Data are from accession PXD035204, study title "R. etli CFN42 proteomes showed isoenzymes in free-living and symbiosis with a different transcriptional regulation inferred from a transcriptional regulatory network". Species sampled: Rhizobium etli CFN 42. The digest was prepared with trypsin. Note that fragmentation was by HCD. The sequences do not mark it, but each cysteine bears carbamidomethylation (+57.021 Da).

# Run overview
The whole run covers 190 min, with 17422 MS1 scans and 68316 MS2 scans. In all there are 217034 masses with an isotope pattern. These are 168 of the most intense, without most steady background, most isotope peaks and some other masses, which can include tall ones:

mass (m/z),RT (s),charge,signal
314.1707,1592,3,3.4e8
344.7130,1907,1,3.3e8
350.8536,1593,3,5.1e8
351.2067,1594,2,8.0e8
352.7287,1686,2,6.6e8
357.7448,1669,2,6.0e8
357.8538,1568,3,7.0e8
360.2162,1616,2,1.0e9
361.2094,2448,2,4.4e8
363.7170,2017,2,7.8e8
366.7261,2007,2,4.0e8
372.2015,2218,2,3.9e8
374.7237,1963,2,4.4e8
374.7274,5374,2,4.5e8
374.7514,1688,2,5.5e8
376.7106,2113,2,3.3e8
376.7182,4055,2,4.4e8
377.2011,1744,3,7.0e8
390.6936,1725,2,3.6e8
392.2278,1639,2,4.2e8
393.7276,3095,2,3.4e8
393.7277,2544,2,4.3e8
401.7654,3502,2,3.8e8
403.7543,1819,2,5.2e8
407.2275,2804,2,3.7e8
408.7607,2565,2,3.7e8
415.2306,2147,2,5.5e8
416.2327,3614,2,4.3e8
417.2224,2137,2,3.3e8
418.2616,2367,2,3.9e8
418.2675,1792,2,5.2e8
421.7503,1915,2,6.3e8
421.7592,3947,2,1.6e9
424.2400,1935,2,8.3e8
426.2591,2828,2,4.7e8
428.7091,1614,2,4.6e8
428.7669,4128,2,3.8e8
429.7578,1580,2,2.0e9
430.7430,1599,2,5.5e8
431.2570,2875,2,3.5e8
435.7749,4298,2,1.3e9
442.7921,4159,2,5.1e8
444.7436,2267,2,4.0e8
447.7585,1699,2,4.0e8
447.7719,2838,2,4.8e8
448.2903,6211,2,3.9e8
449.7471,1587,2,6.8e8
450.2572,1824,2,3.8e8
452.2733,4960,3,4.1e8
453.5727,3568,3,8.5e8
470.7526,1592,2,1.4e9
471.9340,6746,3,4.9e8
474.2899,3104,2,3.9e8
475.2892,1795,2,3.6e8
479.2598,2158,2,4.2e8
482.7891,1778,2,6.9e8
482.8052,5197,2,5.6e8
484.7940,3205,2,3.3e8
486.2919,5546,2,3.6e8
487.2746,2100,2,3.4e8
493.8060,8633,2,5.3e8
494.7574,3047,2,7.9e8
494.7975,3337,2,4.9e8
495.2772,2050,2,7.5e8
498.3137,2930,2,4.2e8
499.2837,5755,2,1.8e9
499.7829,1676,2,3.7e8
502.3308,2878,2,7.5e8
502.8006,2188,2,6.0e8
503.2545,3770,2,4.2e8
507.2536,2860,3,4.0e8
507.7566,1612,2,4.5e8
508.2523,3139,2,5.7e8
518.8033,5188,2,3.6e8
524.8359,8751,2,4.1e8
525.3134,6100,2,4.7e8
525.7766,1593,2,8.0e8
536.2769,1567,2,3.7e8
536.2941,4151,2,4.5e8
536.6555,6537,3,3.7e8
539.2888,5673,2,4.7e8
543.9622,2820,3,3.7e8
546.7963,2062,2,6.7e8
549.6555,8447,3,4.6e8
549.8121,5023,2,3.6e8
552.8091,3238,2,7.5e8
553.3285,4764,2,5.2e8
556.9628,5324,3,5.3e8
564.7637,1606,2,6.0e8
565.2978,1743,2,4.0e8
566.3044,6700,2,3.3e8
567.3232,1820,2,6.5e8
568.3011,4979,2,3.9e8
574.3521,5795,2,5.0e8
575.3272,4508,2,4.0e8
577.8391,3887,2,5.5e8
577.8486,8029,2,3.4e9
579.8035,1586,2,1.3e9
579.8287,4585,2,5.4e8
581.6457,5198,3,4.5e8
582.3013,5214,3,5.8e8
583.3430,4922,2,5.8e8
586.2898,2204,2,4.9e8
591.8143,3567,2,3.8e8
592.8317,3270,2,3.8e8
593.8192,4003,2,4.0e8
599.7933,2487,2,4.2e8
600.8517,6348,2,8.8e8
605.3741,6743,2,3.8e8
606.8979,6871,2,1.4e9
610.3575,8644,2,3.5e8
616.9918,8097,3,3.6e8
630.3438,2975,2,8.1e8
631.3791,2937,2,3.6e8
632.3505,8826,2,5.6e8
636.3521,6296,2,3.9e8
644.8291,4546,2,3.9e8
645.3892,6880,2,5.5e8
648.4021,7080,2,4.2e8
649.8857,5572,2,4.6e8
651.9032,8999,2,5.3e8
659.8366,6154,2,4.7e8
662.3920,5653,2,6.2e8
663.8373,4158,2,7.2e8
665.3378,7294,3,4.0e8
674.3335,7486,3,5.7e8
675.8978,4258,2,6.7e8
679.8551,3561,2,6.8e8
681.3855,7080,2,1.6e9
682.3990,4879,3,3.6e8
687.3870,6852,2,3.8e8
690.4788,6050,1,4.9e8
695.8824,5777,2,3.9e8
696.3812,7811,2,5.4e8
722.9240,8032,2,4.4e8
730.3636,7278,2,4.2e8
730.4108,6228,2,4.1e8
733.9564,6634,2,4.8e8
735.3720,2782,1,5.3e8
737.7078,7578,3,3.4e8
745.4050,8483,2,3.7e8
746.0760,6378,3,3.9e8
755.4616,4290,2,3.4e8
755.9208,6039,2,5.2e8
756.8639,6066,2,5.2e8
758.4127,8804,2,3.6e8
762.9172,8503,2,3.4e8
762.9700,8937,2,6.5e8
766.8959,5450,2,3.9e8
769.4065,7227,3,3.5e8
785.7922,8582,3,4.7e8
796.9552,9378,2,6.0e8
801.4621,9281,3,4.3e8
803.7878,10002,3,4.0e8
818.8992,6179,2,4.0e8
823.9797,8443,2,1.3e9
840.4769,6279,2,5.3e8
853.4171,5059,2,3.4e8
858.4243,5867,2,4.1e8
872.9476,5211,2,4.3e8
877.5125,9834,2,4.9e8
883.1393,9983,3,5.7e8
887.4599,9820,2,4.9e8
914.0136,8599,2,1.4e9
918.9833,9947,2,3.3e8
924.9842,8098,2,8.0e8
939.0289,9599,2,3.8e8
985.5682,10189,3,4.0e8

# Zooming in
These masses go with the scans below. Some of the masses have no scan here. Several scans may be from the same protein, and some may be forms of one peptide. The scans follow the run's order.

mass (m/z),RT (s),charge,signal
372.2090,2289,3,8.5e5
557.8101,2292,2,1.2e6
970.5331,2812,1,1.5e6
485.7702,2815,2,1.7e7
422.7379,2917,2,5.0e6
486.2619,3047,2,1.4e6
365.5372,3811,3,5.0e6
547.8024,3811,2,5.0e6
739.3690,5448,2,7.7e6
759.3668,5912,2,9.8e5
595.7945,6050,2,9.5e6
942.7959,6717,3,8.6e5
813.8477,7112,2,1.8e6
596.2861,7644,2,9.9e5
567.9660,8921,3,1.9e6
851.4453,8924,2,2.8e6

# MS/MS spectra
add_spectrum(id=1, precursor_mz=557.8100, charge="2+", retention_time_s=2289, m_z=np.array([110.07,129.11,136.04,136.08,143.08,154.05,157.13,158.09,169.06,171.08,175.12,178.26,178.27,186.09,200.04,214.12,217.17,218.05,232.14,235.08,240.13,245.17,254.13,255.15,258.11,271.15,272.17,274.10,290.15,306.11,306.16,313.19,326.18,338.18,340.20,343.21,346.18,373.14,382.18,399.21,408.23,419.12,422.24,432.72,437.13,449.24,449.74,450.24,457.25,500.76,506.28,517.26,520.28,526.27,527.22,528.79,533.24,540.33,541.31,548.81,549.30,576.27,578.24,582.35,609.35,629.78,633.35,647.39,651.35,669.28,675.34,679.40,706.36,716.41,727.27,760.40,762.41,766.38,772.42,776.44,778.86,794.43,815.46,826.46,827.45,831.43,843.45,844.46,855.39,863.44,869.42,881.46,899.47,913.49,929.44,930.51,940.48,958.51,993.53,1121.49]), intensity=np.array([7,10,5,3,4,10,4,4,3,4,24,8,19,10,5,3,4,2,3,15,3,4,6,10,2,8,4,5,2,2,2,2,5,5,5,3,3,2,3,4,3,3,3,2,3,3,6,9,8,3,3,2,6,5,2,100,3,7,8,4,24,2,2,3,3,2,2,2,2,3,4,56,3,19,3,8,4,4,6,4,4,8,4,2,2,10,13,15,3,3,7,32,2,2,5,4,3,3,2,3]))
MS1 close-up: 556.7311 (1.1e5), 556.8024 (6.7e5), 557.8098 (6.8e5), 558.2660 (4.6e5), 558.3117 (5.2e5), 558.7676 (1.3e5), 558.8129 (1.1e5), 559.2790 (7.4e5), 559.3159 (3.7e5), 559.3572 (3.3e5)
Fragment annotation: y1 175.12, y2 272.17, y3 343.21, y4 506.28, y6 716.41, y7 844.46, b2 271.15, b3 399.21, b5 609.35, b6 772.42, b7 843.45, y1-NH3 158.09, y2-NH3 255.15, y3-NH3 326.18, y7-NH3 827.45, b2-NH3 254.13, b3-NH3 382.18, a7 815.46, precursor-H2O^2+ 548.81, precursor-NH3^2+ 549.30, immonium Y 136.08
Matches:
1. NRQPLYAPR, probability 0.99
Source protein: Ferrodoxin oxidase protein (fixGf, Q2JYE4)

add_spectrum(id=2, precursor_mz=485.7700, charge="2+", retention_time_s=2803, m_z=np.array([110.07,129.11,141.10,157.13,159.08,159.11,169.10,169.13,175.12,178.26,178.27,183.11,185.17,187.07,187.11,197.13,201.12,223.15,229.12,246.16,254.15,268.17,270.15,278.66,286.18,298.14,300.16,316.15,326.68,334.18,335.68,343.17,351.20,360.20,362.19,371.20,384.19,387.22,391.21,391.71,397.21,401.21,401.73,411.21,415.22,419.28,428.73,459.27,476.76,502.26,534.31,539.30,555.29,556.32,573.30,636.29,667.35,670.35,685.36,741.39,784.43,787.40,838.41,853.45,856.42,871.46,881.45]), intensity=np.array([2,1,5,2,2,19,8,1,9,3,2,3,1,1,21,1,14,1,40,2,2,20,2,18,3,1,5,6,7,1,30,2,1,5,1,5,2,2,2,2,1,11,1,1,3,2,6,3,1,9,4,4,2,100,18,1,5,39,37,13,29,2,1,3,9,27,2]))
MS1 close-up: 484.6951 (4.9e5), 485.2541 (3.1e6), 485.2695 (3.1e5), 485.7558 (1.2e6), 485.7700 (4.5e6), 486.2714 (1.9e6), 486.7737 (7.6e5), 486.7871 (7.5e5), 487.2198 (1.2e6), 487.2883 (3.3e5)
Fragment annotation: y1 175.12, y2 246.16, y3 360.20, y4 459.27, y5 556.32, y5^2+ 278.66, y6 685.36, y7 784.43, y8 871.46, b2 187.11, b3 286.18, b4 415.22, y3-NH3 343.17, y5-NH3 539.30, y6-H2O 667.35, y6-H2O^2+ 334.18, y8-H2O 853.45, b2-H2O 169.10, b3-H2O 268.17, b4-H2O 397.21, a2 159.11, a4 387.22, precursor-H2O^2+ 476.76, int. PV-CO 169.13, int. PV 197.13, int. SVE-H2O 298.14, int. SVE 316.15
Matches:
1. VSVEPVNAR, probability 0.99
Source protein: Ferrodoxin oxidase protein (fixGf, Q2JYE4)
Probable co-eluting peptide: LDAPATPER (2+), giving b2 229.12, b3 300.16, y3 401.21, y4 502.26, y5 573.30, y6 670.35, y7 741.39, y8 856.42

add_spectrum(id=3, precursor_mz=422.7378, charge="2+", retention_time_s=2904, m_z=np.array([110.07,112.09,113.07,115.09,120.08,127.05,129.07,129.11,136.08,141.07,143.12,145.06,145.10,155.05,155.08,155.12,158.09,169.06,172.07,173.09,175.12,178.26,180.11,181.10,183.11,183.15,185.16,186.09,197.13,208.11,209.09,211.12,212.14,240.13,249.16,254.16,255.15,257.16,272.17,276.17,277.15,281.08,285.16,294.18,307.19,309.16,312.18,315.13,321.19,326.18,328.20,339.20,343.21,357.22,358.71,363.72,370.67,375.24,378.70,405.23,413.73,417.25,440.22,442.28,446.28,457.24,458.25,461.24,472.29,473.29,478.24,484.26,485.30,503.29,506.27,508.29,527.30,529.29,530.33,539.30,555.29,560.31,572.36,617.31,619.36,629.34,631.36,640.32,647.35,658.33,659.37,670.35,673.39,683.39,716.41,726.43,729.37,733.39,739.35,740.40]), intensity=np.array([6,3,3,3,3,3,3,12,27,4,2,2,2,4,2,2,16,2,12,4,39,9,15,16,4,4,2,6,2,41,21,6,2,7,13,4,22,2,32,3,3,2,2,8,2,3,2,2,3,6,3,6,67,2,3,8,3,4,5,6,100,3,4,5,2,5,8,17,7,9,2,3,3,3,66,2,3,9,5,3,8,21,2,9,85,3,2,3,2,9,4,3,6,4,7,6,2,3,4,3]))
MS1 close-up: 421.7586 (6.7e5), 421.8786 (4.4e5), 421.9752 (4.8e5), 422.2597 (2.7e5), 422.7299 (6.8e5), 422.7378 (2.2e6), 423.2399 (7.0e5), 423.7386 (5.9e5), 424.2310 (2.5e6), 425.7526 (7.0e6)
Relative to scan 1, the neutral mass is about 270.14 Da lighter. The peaks in common include that scan's y1, y2, y3, y4 and y6. Shifted by that mass: scan 1's b5 to 339.20 (b3 here).
Fragment annotation: y1 175.12, y2 272.17, y3 343.21, y4 506.27, y5 619.36, y6 716.41, y6^2+ 358.71, b3 339.20, b6 670.35, y1-NH3 158.09, y2-H2O 254.16, y2-NH3 255.15, y3-NH3 326.18, b2-H2O 208.11, b2-NH3 209.09, b3-H2O 321.19, b4-H2O 484.26, b5-H2O 555.29, precursor-H2O^2+ 413.73, int. LY-CO 249.16, int. LY 277.15, immonium R-NH3 112.09, immonium Y 136.08
Matches:
1. QPLYAPR, probability 0.99
Source protein: Ferrodoxin oxidase protein (fixGf, Q2JYE4)

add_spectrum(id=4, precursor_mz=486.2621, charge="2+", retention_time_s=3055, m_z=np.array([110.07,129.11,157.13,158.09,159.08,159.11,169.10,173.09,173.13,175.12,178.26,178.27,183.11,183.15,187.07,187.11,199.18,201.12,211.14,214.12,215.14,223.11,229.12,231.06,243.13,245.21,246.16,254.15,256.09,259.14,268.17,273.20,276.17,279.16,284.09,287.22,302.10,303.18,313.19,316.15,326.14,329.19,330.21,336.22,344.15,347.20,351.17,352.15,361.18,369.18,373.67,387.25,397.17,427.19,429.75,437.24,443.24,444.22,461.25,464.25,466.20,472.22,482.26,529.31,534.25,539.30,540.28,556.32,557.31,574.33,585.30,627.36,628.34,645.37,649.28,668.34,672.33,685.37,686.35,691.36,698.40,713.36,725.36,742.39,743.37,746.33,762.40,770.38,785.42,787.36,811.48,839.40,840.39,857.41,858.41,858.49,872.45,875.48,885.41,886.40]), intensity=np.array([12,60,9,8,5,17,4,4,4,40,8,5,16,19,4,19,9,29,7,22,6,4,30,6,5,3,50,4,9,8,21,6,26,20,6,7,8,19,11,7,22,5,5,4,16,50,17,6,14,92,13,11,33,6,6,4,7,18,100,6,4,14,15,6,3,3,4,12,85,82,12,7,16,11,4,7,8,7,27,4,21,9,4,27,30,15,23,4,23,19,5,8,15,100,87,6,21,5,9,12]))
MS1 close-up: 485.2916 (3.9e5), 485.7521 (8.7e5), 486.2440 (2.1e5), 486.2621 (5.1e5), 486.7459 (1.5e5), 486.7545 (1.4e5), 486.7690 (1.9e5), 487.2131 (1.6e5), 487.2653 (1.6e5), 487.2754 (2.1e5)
Compared with scan 2, the neutral mass is about 0.98 Da heavier. The peaks in common include that scan's b2, y1 and y2. Shifted by that mass, divided by the ion's charge: scan 2's y3 to 361.18, y5 to 557.31, y5^2+ to 279.16, y6 to 686.35, y7 to 785.42.
Fragment annotation: y1 175.12, y2 246.16, y3 361.18, y5 557.31, y5^2+ 279.16, y6 686.35, y7 785.42, y8 872.45, b2 187.11, y1-NH3 158.09, y5-NH3 540.28, y6-H2O 668.34, b2-H2O 169.10, b3-H2O 268.17, a2 159.11, int. SVE 316.15
Matches:
1. VSVEPVN(+0.98)AR, probability 0.99
Source protein: Ferrodoxin oxidase protein (fixGf, Q2JYE4)

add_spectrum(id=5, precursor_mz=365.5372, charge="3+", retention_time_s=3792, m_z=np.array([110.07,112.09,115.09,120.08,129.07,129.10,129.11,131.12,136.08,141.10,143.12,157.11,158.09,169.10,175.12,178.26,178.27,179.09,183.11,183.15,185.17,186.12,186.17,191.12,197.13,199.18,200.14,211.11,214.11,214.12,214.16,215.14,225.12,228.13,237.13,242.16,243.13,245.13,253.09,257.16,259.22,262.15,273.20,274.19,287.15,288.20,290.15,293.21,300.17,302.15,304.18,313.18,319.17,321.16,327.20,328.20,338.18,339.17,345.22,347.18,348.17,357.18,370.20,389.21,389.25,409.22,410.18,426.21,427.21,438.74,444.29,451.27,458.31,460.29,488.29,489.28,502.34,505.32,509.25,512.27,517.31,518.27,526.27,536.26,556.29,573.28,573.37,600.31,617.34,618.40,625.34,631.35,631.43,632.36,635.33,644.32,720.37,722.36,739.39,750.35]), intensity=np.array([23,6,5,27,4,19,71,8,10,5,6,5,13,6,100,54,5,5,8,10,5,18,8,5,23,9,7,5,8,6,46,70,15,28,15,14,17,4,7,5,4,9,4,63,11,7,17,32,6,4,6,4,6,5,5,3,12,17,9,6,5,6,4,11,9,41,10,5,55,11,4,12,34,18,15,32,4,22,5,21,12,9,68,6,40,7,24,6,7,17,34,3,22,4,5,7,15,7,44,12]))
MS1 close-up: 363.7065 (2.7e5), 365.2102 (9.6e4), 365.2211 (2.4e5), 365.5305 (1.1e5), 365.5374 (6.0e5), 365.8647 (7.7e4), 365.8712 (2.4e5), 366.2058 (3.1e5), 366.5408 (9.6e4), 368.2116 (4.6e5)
Fragment annotation: y1 175.12, y2 290.15, y3 427.21, y3^2+ 214.11, y4 526.27, y5 625.34, y5^2+ 313.18, y6 739.39, y6^2+ 370.20, b2 243.13, y1-H2O 157.11, y1-NH3 158.09, y3-NH3 410.18, y4-NH3 509.25, y6-NH3 722.36, b2-H2O 225.12, a2 215.14, int. LNV 327.20, int. ELN-H2O 339.17, int. ELN 357.18, immonium H 110.07, immonium R-NH3 112.09
Matches:
1. LELNVVHDR, probability 0.99
Source protein: Ferrodoxin oxidase protein (fixGf, Q2JYE4)

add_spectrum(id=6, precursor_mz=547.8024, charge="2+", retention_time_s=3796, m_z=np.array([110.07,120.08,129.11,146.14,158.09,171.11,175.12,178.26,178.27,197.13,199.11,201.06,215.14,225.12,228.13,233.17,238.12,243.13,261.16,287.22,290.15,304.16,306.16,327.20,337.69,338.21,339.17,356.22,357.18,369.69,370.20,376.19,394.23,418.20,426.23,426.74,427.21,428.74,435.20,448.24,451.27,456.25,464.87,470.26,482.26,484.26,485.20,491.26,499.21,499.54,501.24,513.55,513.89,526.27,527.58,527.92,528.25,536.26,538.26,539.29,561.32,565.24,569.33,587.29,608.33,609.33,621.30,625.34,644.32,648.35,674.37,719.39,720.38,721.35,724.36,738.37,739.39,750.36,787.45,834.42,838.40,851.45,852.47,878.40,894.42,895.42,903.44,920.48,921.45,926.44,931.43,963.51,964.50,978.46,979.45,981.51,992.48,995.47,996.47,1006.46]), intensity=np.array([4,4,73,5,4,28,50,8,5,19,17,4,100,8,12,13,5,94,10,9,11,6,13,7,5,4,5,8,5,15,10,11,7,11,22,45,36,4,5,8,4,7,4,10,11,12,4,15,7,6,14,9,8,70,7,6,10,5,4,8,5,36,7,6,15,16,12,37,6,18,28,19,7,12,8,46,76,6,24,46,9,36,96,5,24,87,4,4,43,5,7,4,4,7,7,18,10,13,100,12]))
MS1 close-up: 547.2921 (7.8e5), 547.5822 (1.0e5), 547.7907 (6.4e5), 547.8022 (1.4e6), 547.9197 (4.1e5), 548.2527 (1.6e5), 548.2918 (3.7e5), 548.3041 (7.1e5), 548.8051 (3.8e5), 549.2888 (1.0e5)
Same neutral mass as scan 5, in a different charge state and at about the same time. The peaks in common include that scan's b2, y1, y2, y3, y4, y5, y6 and y6^2+.
Fragment annotation: y1 175.12, y2 290.15, y3 427.21, y4 526.27, y5 625.34, y6 739.39, y6^2+ 370.20, y7 852.47, y7^2+ 426.74, y8 981.51, y8^2+ 491.26, b2 243.13, b3 356.22, b4 470.26, b5 569.33, b8 920.48, y1-NH3 158.09, y8-H2O 963.51, y8-NH3 964.50, y8-H2O^2+ 482.26, b2-H2O 225.12, b3-H2O 338.21, b7-H2O 787.45, b7-H2O^2+ 394.23, a2 215.14, precursor-NH3^2+ 539.29, int. LN 228.13, int. LNV 327.20, int. ELN-H2O 339.17, int. ELN 357.18, int. ELNV 456.25, immonium H 110.07
Matches:
1. LELNVVHDR, probability 0.99
Source protein: Ferrodoxin oxidase protein (fixGf, Q2JYE4)

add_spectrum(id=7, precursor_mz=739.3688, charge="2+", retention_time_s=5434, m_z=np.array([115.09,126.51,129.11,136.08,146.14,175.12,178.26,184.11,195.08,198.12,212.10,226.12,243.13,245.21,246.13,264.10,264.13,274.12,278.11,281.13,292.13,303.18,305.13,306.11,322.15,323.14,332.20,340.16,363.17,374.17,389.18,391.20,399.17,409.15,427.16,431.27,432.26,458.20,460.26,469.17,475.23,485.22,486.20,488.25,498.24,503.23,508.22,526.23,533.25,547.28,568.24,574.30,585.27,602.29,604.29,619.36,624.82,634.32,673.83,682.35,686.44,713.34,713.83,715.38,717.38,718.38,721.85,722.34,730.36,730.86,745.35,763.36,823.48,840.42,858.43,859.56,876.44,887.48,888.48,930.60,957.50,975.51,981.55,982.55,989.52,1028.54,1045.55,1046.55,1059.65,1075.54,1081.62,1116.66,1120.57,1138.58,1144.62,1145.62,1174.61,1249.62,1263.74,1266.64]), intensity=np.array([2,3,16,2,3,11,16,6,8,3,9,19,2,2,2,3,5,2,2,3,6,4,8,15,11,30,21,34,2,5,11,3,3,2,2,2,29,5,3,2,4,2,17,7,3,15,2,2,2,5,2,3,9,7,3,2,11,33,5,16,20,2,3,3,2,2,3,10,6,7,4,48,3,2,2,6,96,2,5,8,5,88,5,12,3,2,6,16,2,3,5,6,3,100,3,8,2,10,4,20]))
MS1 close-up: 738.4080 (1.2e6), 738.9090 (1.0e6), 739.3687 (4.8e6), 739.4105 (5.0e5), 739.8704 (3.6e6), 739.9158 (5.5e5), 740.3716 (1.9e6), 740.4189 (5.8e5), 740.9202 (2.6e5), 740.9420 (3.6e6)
Fragment annotation: y1 175.12, y4 432.26, y5 547.28, y6 634.32, y7 763.36, y8 876.44, y9 975.51, y10 1138.58, y11 1266.64, y12^2+ 682.35, b2 212.10, b3 340.16, b4 503.23, b5 602.29, b6 715.38, y7-H2O 745.35, y8-H2O 858.43, y9-H2O 957.50, y10-H2O 1120.57, y11-H2O^2+ 624.82, y12-NH3^2+ 673.83, b2-NH3 195.08, b3-H2O 322.15, b3-NH3 323.14, b4-H2O 485.22, b4-NH3 486.20, b5-NH3 585.27, a2 184.11, a4 475.23, a5 574.30, precursor-H2O^2+ 730.36, precursor-NH3^2+ 730.86, int. PQ-CO 198.12, int. PQ 226.12, int. LE 243.13, int. QY-CO 264.13, int. QY 292.13, int. PQY 389.18, int. QYV 391.20, int. PQYV 488.25, immonium Y 136.08
Matches:
1. NPQYVLESDGSIR, probability 0.99
Source protein: Ferrodoxin oxidase protein (fixGf, Q2JYE4)

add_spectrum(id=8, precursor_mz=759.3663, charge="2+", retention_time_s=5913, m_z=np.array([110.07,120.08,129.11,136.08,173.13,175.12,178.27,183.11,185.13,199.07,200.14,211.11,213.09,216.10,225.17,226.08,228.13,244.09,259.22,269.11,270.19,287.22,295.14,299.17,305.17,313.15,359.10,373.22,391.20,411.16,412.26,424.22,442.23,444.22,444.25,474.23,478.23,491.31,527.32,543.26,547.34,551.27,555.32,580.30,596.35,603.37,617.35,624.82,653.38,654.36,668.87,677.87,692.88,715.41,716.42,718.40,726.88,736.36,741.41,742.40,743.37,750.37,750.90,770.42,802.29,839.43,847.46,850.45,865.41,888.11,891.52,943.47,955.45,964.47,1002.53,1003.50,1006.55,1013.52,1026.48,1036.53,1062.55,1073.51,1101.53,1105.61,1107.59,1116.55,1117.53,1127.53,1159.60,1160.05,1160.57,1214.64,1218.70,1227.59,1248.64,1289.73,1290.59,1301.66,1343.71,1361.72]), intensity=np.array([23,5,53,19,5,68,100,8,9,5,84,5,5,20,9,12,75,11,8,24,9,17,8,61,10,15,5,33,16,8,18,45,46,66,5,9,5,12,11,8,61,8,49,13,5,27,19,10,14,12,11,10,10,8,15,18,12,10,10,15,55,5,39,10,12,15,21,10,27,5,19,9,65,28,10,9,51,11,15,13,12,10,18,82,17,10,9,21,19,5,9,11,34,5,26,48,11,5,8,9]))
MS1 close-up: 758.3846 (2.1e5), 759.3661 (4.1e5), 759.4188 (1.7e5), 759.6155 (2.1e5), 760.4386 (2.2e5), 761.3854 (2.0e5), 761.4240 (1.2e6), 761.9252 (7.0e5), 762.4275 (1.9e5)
Fragment annotation: y1 175.12, y6 743.37, y8 955.45, y8^2+ 478.23, y9 1026.48, y10 1127.53, y11 1290.59, b2 228.13, b3 391.20, b2-NH3 211.11, b4-H2O 474.23, a2 200.14, precursor-H2O^2+ 750.37, immonium Y 136.08
Matches:
1. NLYTAPDPNDIER, probability 0.90
Source protein: Ferrodoxin oxidase protein (fixGf, Q2JYE4)

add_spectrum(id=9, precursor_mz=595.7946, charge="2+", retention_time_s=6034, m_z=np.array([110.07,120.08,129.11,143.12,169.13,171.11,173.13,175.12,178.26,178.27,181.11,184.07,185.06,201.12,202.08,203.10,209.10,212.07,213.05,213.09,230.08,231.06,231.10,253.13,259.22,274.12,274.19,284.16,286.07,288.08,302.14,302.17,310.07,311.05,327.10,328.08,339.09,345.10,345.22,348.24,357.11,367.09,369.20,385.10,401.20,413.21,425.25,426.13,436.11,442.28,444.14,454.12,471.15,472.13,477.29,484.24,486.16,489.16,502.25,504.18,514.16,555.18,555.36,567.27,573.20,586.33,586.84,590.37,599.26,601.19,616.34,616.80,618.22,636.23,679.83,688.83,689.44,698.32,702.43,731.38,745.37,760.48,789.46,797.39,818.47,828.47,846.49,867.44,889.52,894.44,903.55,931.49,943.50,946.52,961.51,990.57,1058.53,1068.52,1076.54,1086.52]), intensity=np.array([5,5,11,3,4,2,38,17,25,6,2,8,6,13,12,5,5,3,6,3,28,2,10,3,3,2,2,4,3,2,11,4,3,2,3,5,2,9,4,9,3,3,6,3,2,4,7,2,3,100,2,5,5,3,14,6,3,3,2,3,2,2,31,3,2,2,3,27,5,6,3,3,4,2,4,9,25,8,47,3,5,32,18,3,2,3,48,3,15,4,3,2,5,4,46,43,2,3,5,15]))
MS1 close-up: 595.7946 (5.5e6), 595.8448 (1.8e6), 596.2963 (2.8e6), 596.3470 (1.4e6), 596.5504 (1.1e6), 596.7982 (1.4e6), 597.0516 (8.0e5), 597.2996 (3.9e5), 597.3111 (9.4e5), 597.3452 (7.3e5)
Fragment annotation: y1 175.12, y2 274.19, y3 345.22, y4 442.28, y5 555.36, y6 702.43, y7 789.46, y8 846.49, y9 961.51, y10 1076.54, b2 230.08, b3 345.10, b5 489.16, b6 636.23, y4-NH3 425.25, y8-H2O 828.47, y9-H2O 943.50, y10-H2O 1058.53, b2-H2O 212.07, b2-NH3 213.05, b3-H2O 327.10, b3-NH3 328.08, b4-NH3 385.10, b5-H2O 471.15, b5-NH3 472.13, b6-H2O 618.22, a2 202.08, int. AV-CO 143.12, int. AV 171.11, int. DD 231.06, int. DDG 288.08, immonium F 120.08
Matches:
1. NDDGSFIPAVR, probability 0.99
Source protein: Ferrodoxin oxidase protein (fixGf, Q2JYE4)

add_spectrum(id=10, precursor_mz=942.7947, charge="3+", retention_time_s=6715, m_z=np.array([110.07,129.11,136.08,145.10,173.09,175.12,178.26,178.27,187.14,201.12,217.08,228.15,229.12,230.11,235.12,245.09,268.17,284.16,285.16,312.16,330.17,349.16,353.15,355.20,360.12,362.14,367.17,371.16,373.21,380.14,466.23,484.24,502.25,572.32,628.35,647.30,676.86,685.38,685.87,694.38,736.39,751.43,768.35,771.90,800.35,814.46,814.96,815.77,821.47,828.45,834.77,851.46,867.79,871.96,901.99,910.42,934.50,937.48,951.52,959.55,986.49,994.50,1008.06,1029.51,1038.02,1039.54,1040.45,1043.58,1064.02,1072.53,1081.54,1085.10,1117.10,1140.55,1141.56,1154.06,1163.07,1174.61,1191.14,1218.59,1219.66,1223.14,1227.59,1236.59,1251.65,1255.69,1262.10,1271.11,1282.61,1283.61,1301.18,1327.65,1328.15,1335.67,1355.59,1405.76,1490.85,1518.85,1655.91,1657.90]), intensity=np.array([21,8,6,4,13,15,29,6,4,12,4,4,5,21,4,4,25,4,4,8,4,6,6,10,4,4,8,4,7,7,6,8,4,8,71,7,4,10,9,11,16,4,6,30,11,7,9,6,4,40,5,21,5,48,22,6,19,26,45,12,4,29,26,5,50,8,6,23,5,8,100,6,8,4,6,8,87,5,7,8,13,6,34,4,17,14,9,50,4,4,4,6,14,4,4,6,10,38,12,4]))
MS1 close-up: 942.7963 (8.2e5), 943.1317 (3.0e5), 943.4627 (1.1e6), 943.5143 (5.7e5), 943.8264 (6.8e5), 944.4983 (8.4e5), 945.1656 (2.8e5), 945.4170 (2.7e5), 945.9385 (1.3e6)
Fragment annotation: y1 175.12, y5 572.32, y12 1255.69, y12^2+ 628.35, y13^2+ 685.87, y14^2+ 736.39, y15^2+ 771.90, y17^2+ 871.96, y18^2+ 937.48, y19^2+ 994.50, y20^2+ 1038.02, y21^2+ 1081.54, y22^2+ 1163.07, y23^2+ 1227.59, y24^2+ 1271.11, y25^2+ 1327.65, b2 173.09, b4 373.21, b5 502.25, y13-H2O^2+ 676.86, y20-NH3^2+ 1029.51, y21-H2O^2+ 1072.53, y22-H2O^2+ 1154.06, y23-H2O^2+ 1218.59, y24-H2O^2+ 1262.10, b3-H2O 268.17, b4-H2O 355.20, b5-H2O 484.24, b6-H2O 647.30, a2 145.10, int. LS 201.12, int. SE 217.08, int. QT 230.11, int. LSE-H2O 312.16, int. LSE 330.17, int. SEY-H2O 362.14, int. SEY 380.14, immonium Y 136.08, y25^2+ iso1 1328.15
Matches:
1. ATLSEYSSNMSLATDGGQTAIRPSNVR, probability 0.99
Source protein: Ferrodoxin oxidase protein (fixGf, Q2JYE4)

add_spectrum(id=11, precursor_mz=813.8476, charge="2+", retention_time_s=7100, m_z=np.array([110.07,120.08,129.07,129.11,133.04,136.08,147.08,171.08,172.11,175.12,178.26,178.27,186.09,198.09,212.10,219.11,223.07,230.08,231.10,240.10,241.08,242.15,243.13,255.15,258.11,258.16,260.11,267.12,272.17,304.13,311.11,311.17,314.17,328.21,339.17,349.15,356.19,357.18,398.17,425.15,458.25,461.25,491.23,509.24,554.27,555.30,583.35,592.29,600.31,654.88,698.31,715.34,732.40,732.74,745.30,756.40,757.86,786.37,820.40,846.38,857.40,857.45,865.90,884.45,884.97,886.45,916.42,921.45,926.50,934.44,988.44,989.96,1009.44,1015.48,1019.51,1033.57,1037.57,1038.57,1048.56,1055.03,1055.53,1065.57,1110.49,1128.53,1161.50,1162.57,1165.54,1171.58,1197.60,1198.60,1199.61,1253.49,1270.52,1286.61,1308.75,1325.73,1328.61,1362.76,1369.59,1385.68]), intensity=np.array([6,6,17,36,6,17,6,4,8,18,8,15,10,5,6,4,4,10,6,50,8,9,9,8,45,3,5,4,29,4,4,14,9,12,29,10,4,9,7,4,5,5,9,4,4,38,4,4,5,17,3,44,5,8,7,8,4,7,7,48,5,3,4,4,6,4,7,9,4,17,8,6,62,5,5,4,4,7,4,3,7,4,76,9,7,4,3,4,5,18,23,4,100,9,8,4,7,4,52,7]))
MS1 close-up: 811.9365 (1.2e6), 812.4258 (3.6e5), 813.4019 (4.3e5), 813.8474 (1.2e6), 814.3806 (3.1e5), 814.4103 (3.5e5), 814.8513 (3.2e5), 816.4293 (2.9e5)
Fragment annotation: y1 175.12, y2 272.17, y3 458.25, y4 555.30, y5 715.34, y6 846.38, y7 1009.44, y8 1110.49, y9 1270.52, y10 1369.59, b2 258.11, b3 357.18, y2-NH3 255.15, y5-NH3 698.31, y9-NH3 1253.49, b2-H2O 240.10, b2-NH3 241.08, b3-H2O 339.17, int. VC 260.11, int. CTY 425.15, immonium C(cam) 133.04, immonium Y 136.08
Matches:
1. EQVCTYMCPWPR, probability 0.99
Source protein: Ferrodoxin oxidase protein (fixGf, Q2JYE4)

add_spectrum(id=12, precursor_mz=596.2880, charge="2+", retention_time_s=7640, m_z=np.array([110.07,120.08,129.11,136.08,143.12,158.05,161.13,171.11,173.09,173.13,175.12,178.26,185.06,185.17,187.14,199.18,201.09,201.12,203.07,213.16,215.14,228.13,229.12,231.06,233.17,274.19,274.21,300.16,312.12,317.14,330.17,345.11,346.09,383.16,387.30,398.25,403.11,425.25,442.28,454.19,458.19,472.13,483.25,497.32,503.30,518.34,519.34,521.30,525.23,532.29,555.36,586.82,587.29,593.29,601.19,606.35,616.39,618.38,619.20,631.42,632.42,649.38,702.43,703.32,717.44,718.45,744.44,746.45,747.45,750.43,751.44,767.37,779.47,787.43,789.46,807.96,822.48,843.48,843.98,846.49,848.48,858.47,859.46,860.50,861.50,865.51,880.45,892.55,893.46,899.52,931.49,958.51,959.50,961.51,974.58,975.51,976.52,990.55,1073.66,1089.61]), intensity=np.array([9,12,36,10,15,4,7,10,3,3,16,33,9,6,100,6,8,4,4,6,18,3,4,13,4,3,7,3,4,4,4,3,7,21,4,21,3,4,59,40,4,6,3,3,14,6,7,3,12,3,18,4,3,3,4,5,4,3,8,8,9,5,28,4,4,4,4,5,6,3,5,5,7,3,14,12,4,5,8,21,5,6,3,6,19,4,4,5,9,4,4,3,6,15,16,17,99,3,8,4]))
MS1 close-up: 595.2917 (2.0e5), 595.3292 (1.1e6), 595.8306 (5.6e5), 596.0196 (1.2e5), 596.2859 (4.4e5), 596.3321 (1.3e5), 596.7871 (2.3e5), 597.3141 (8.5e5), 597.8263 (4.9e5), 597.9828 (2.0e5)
Against scan 9, this peptide measures about 0.99 Da heavier. Shared peaks include that scan's y1, y2, y4, y5, y6, y7, y8 and y9. Shifted by that mass: that scan's b2 to 231.06, b3 to 346.09.
Fragment annotation: y1 175.12, y2 274.19, y4 442.28, y5 555.36, y6 702.43, y7 789.46, y8 846.49, y9 961.51, b2 231.06, b3 346.09, b4 403.11, y4-NH3 425.25, b5-H2O 472.13, b6-H2O 619.20, a2 203.07, immonium F 120.08
Matches:
1. N(+0.98)DDGSFIPAVR, probability 0.99
Source protein: Ferrodoxin oxidase protein (fixGf, Q2JYE4)

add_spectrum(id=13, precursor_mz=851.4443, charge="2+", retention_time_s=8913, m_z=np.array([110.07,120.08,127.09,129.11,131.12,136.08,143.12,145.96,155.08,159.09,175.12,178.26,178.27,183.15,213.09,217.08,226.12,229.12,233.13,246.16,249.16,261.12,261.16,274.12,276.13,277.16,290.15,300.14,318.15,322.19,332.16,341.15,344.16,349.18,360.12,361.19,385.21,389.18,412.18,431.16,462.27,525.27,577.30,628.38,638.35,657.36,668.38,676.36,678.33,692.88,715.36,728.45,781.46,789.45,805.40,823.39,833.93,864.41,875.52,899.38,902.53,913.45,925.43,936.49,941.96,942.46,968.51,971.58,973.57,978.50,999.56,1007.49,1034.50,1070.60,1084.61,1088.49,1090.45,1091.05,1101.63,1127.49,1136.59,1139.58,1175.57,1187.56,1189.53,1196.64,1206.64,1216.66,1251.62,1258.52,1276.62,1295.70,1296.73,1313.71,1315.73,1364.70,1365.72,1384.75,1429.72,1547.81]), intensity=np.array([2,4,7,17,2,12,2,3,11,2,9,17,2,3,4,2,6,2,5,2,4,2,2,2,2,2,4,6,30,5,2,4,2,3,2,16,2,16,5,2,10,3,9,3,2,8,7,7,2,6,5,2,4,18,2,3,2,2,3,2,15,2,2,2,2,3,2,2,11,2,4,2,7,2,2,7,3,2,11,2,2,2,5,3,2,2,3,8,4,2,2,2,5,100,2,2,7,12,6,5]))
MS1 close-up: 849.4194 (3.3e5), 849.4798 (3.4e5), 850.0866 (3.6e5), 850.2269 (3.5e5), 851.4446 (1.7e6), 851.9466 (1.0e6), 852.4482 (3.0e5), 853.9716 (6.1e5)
Fragment annotation: y1 175.12, y3 349.18, y4 462.27, y5 577.30, y6 676.36, y7 789.45, y8 902.53, y9 973.57, y10 1101.63, y11 1216.66, y12 1313.71, y12^2+ 657.36, y13 1384.75, y13^2+ 692.88, y14 1547.81, b2 155.08, b3 318.15, b4 389.18, b9 913.45, y3-NH3 332.16, y10-NH3 1084.61, y12-H2O 1295.70, b3-H2O 300.14, a2 127.09, a3 290.15, a4 361.19, int. PD 213.09, int. DL 229.12, int. PY-CO 233.13, int. PY 261.12, int. PDQ 341.15, int. APDQ 412.18, int. PDQAI 525.27, int. PDQAIL 638.35, immonium Y 136.08
Matches:
1. GPYAPDQAILVDLSSR, probability 0.99
Source protein: Ferrodoxin oxidase protein (fixGf, Q2JYE4)

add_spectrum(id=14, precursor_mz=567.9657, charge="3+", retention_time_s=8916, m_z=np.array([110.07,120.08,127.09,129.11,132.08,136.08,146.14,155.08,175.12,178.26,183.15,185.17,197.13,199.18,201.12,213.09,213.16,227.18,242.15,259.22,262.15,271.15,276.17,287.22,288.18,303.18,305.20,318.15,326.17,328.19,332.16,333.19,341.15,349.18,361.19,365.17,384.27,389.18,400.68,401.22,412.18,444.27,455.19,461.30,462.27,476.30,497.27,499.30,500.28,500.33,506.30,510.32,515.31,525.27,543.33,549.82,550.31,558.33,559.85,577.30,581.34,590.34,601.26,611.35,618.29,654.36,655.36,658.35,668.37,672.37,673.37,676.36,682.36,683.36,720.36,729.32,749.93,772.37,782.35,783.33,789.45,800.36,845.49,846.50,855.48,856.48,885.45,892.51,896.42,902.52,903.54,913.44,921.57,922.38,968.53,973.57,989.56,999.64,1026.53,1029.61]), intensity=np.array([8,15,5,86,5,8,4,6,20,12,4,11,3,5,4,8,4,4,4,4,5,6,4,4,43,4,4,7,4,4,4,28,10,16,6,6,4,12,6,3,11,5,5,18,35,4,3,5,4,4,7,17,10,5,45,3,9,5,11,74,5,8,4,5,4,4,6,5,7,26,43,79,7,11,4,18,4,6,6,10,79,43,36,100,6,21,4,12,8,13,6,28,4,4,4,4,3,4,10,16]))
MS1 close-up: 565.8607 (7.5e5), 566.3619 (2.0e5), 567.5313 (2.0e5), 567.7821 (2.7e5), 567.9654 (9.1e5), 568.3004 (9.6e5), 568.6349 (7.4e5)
The same neutral mass as scan 13, at another charge and at about the same time. The peaks in common include that scan's y1, y3, y4, y5, y6, y7, y8 and y9.
Fragment annotation: y1 175.12, y2 262.15, y3 349.18, y4 462.27, y5 577.30, y6 676.36, y7 789.45, y8 902.52, y9 973.57, b2 155.08, b3 318.15, b4 389.18, b6 601.26, b7 729.32, b8 800.36, b9 913.44, b10 1026.53, y3-NH3 332.16, y6-H2O 658.35, b8-H2O 782.35, b8-NH3 783.33, b9-NH3 896.42, a2 127.09, a4 361.19, a8 772.37, a9 885.45, int. LVD 328.19, int. PDQ 341.15, int. APDQ 412.18, int. PDQAI 525.27, immonium Y 136.08
Matches:
1. GPYAPDQAILVDLSSR, probability 0.99
Source protein: Ferrodoxin oxidase protein (fixGf, Q2JYE4)

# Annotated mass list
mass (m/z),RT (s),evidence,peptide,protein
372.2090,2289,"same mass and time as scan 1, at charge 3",NRQPLYAPR,fixGf
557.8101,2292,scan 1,NRQPLYAPR,fixGf
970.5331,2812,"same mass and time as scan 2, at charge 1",VSVEPVNAR,fixGf
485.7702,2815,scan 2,VSVEPVNAR,fixGf
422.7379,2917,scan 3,QPLYAPR,fixGf
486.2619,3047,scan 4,VSVEPVN(+0.98)AR,fixGf
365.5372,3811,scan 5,LELNVVHDR,fixGf
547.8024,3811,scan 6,LELNVVHDR,fixGf
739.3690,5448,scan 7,NPQYVLESDGSIR,fixGf
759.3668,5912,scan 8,NLYTAPDPNDIER,fixGf
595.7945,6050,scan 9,NDDGSFIPAVR,fixGf
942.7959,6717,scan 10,ATLSEYSSNMSLATDGGQTAIRPSNVR,fixGf
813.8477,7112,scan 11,EQVCTYMCPWPR,fixGf
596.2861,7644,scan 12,N(+0.98)DDGSFIPAVR,fixGf
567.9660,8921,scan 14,GPYAPDQAILVDLSSR,fixGf
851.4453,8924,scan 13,GPYAPDQAILVDLSSR,fixGf

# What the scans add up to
- Scans 1, 2, 3, 4, 5, 6, 7, 8, 9, 10, 11, 12, 13 and 14: 10 peptides of Ferrodoxin oxidase protein (fixGf, Q2JYE4). These scans cover residues 2-23, 25-33, 71-86, 230-241, 332-369 and 405-426 of its 522 residues.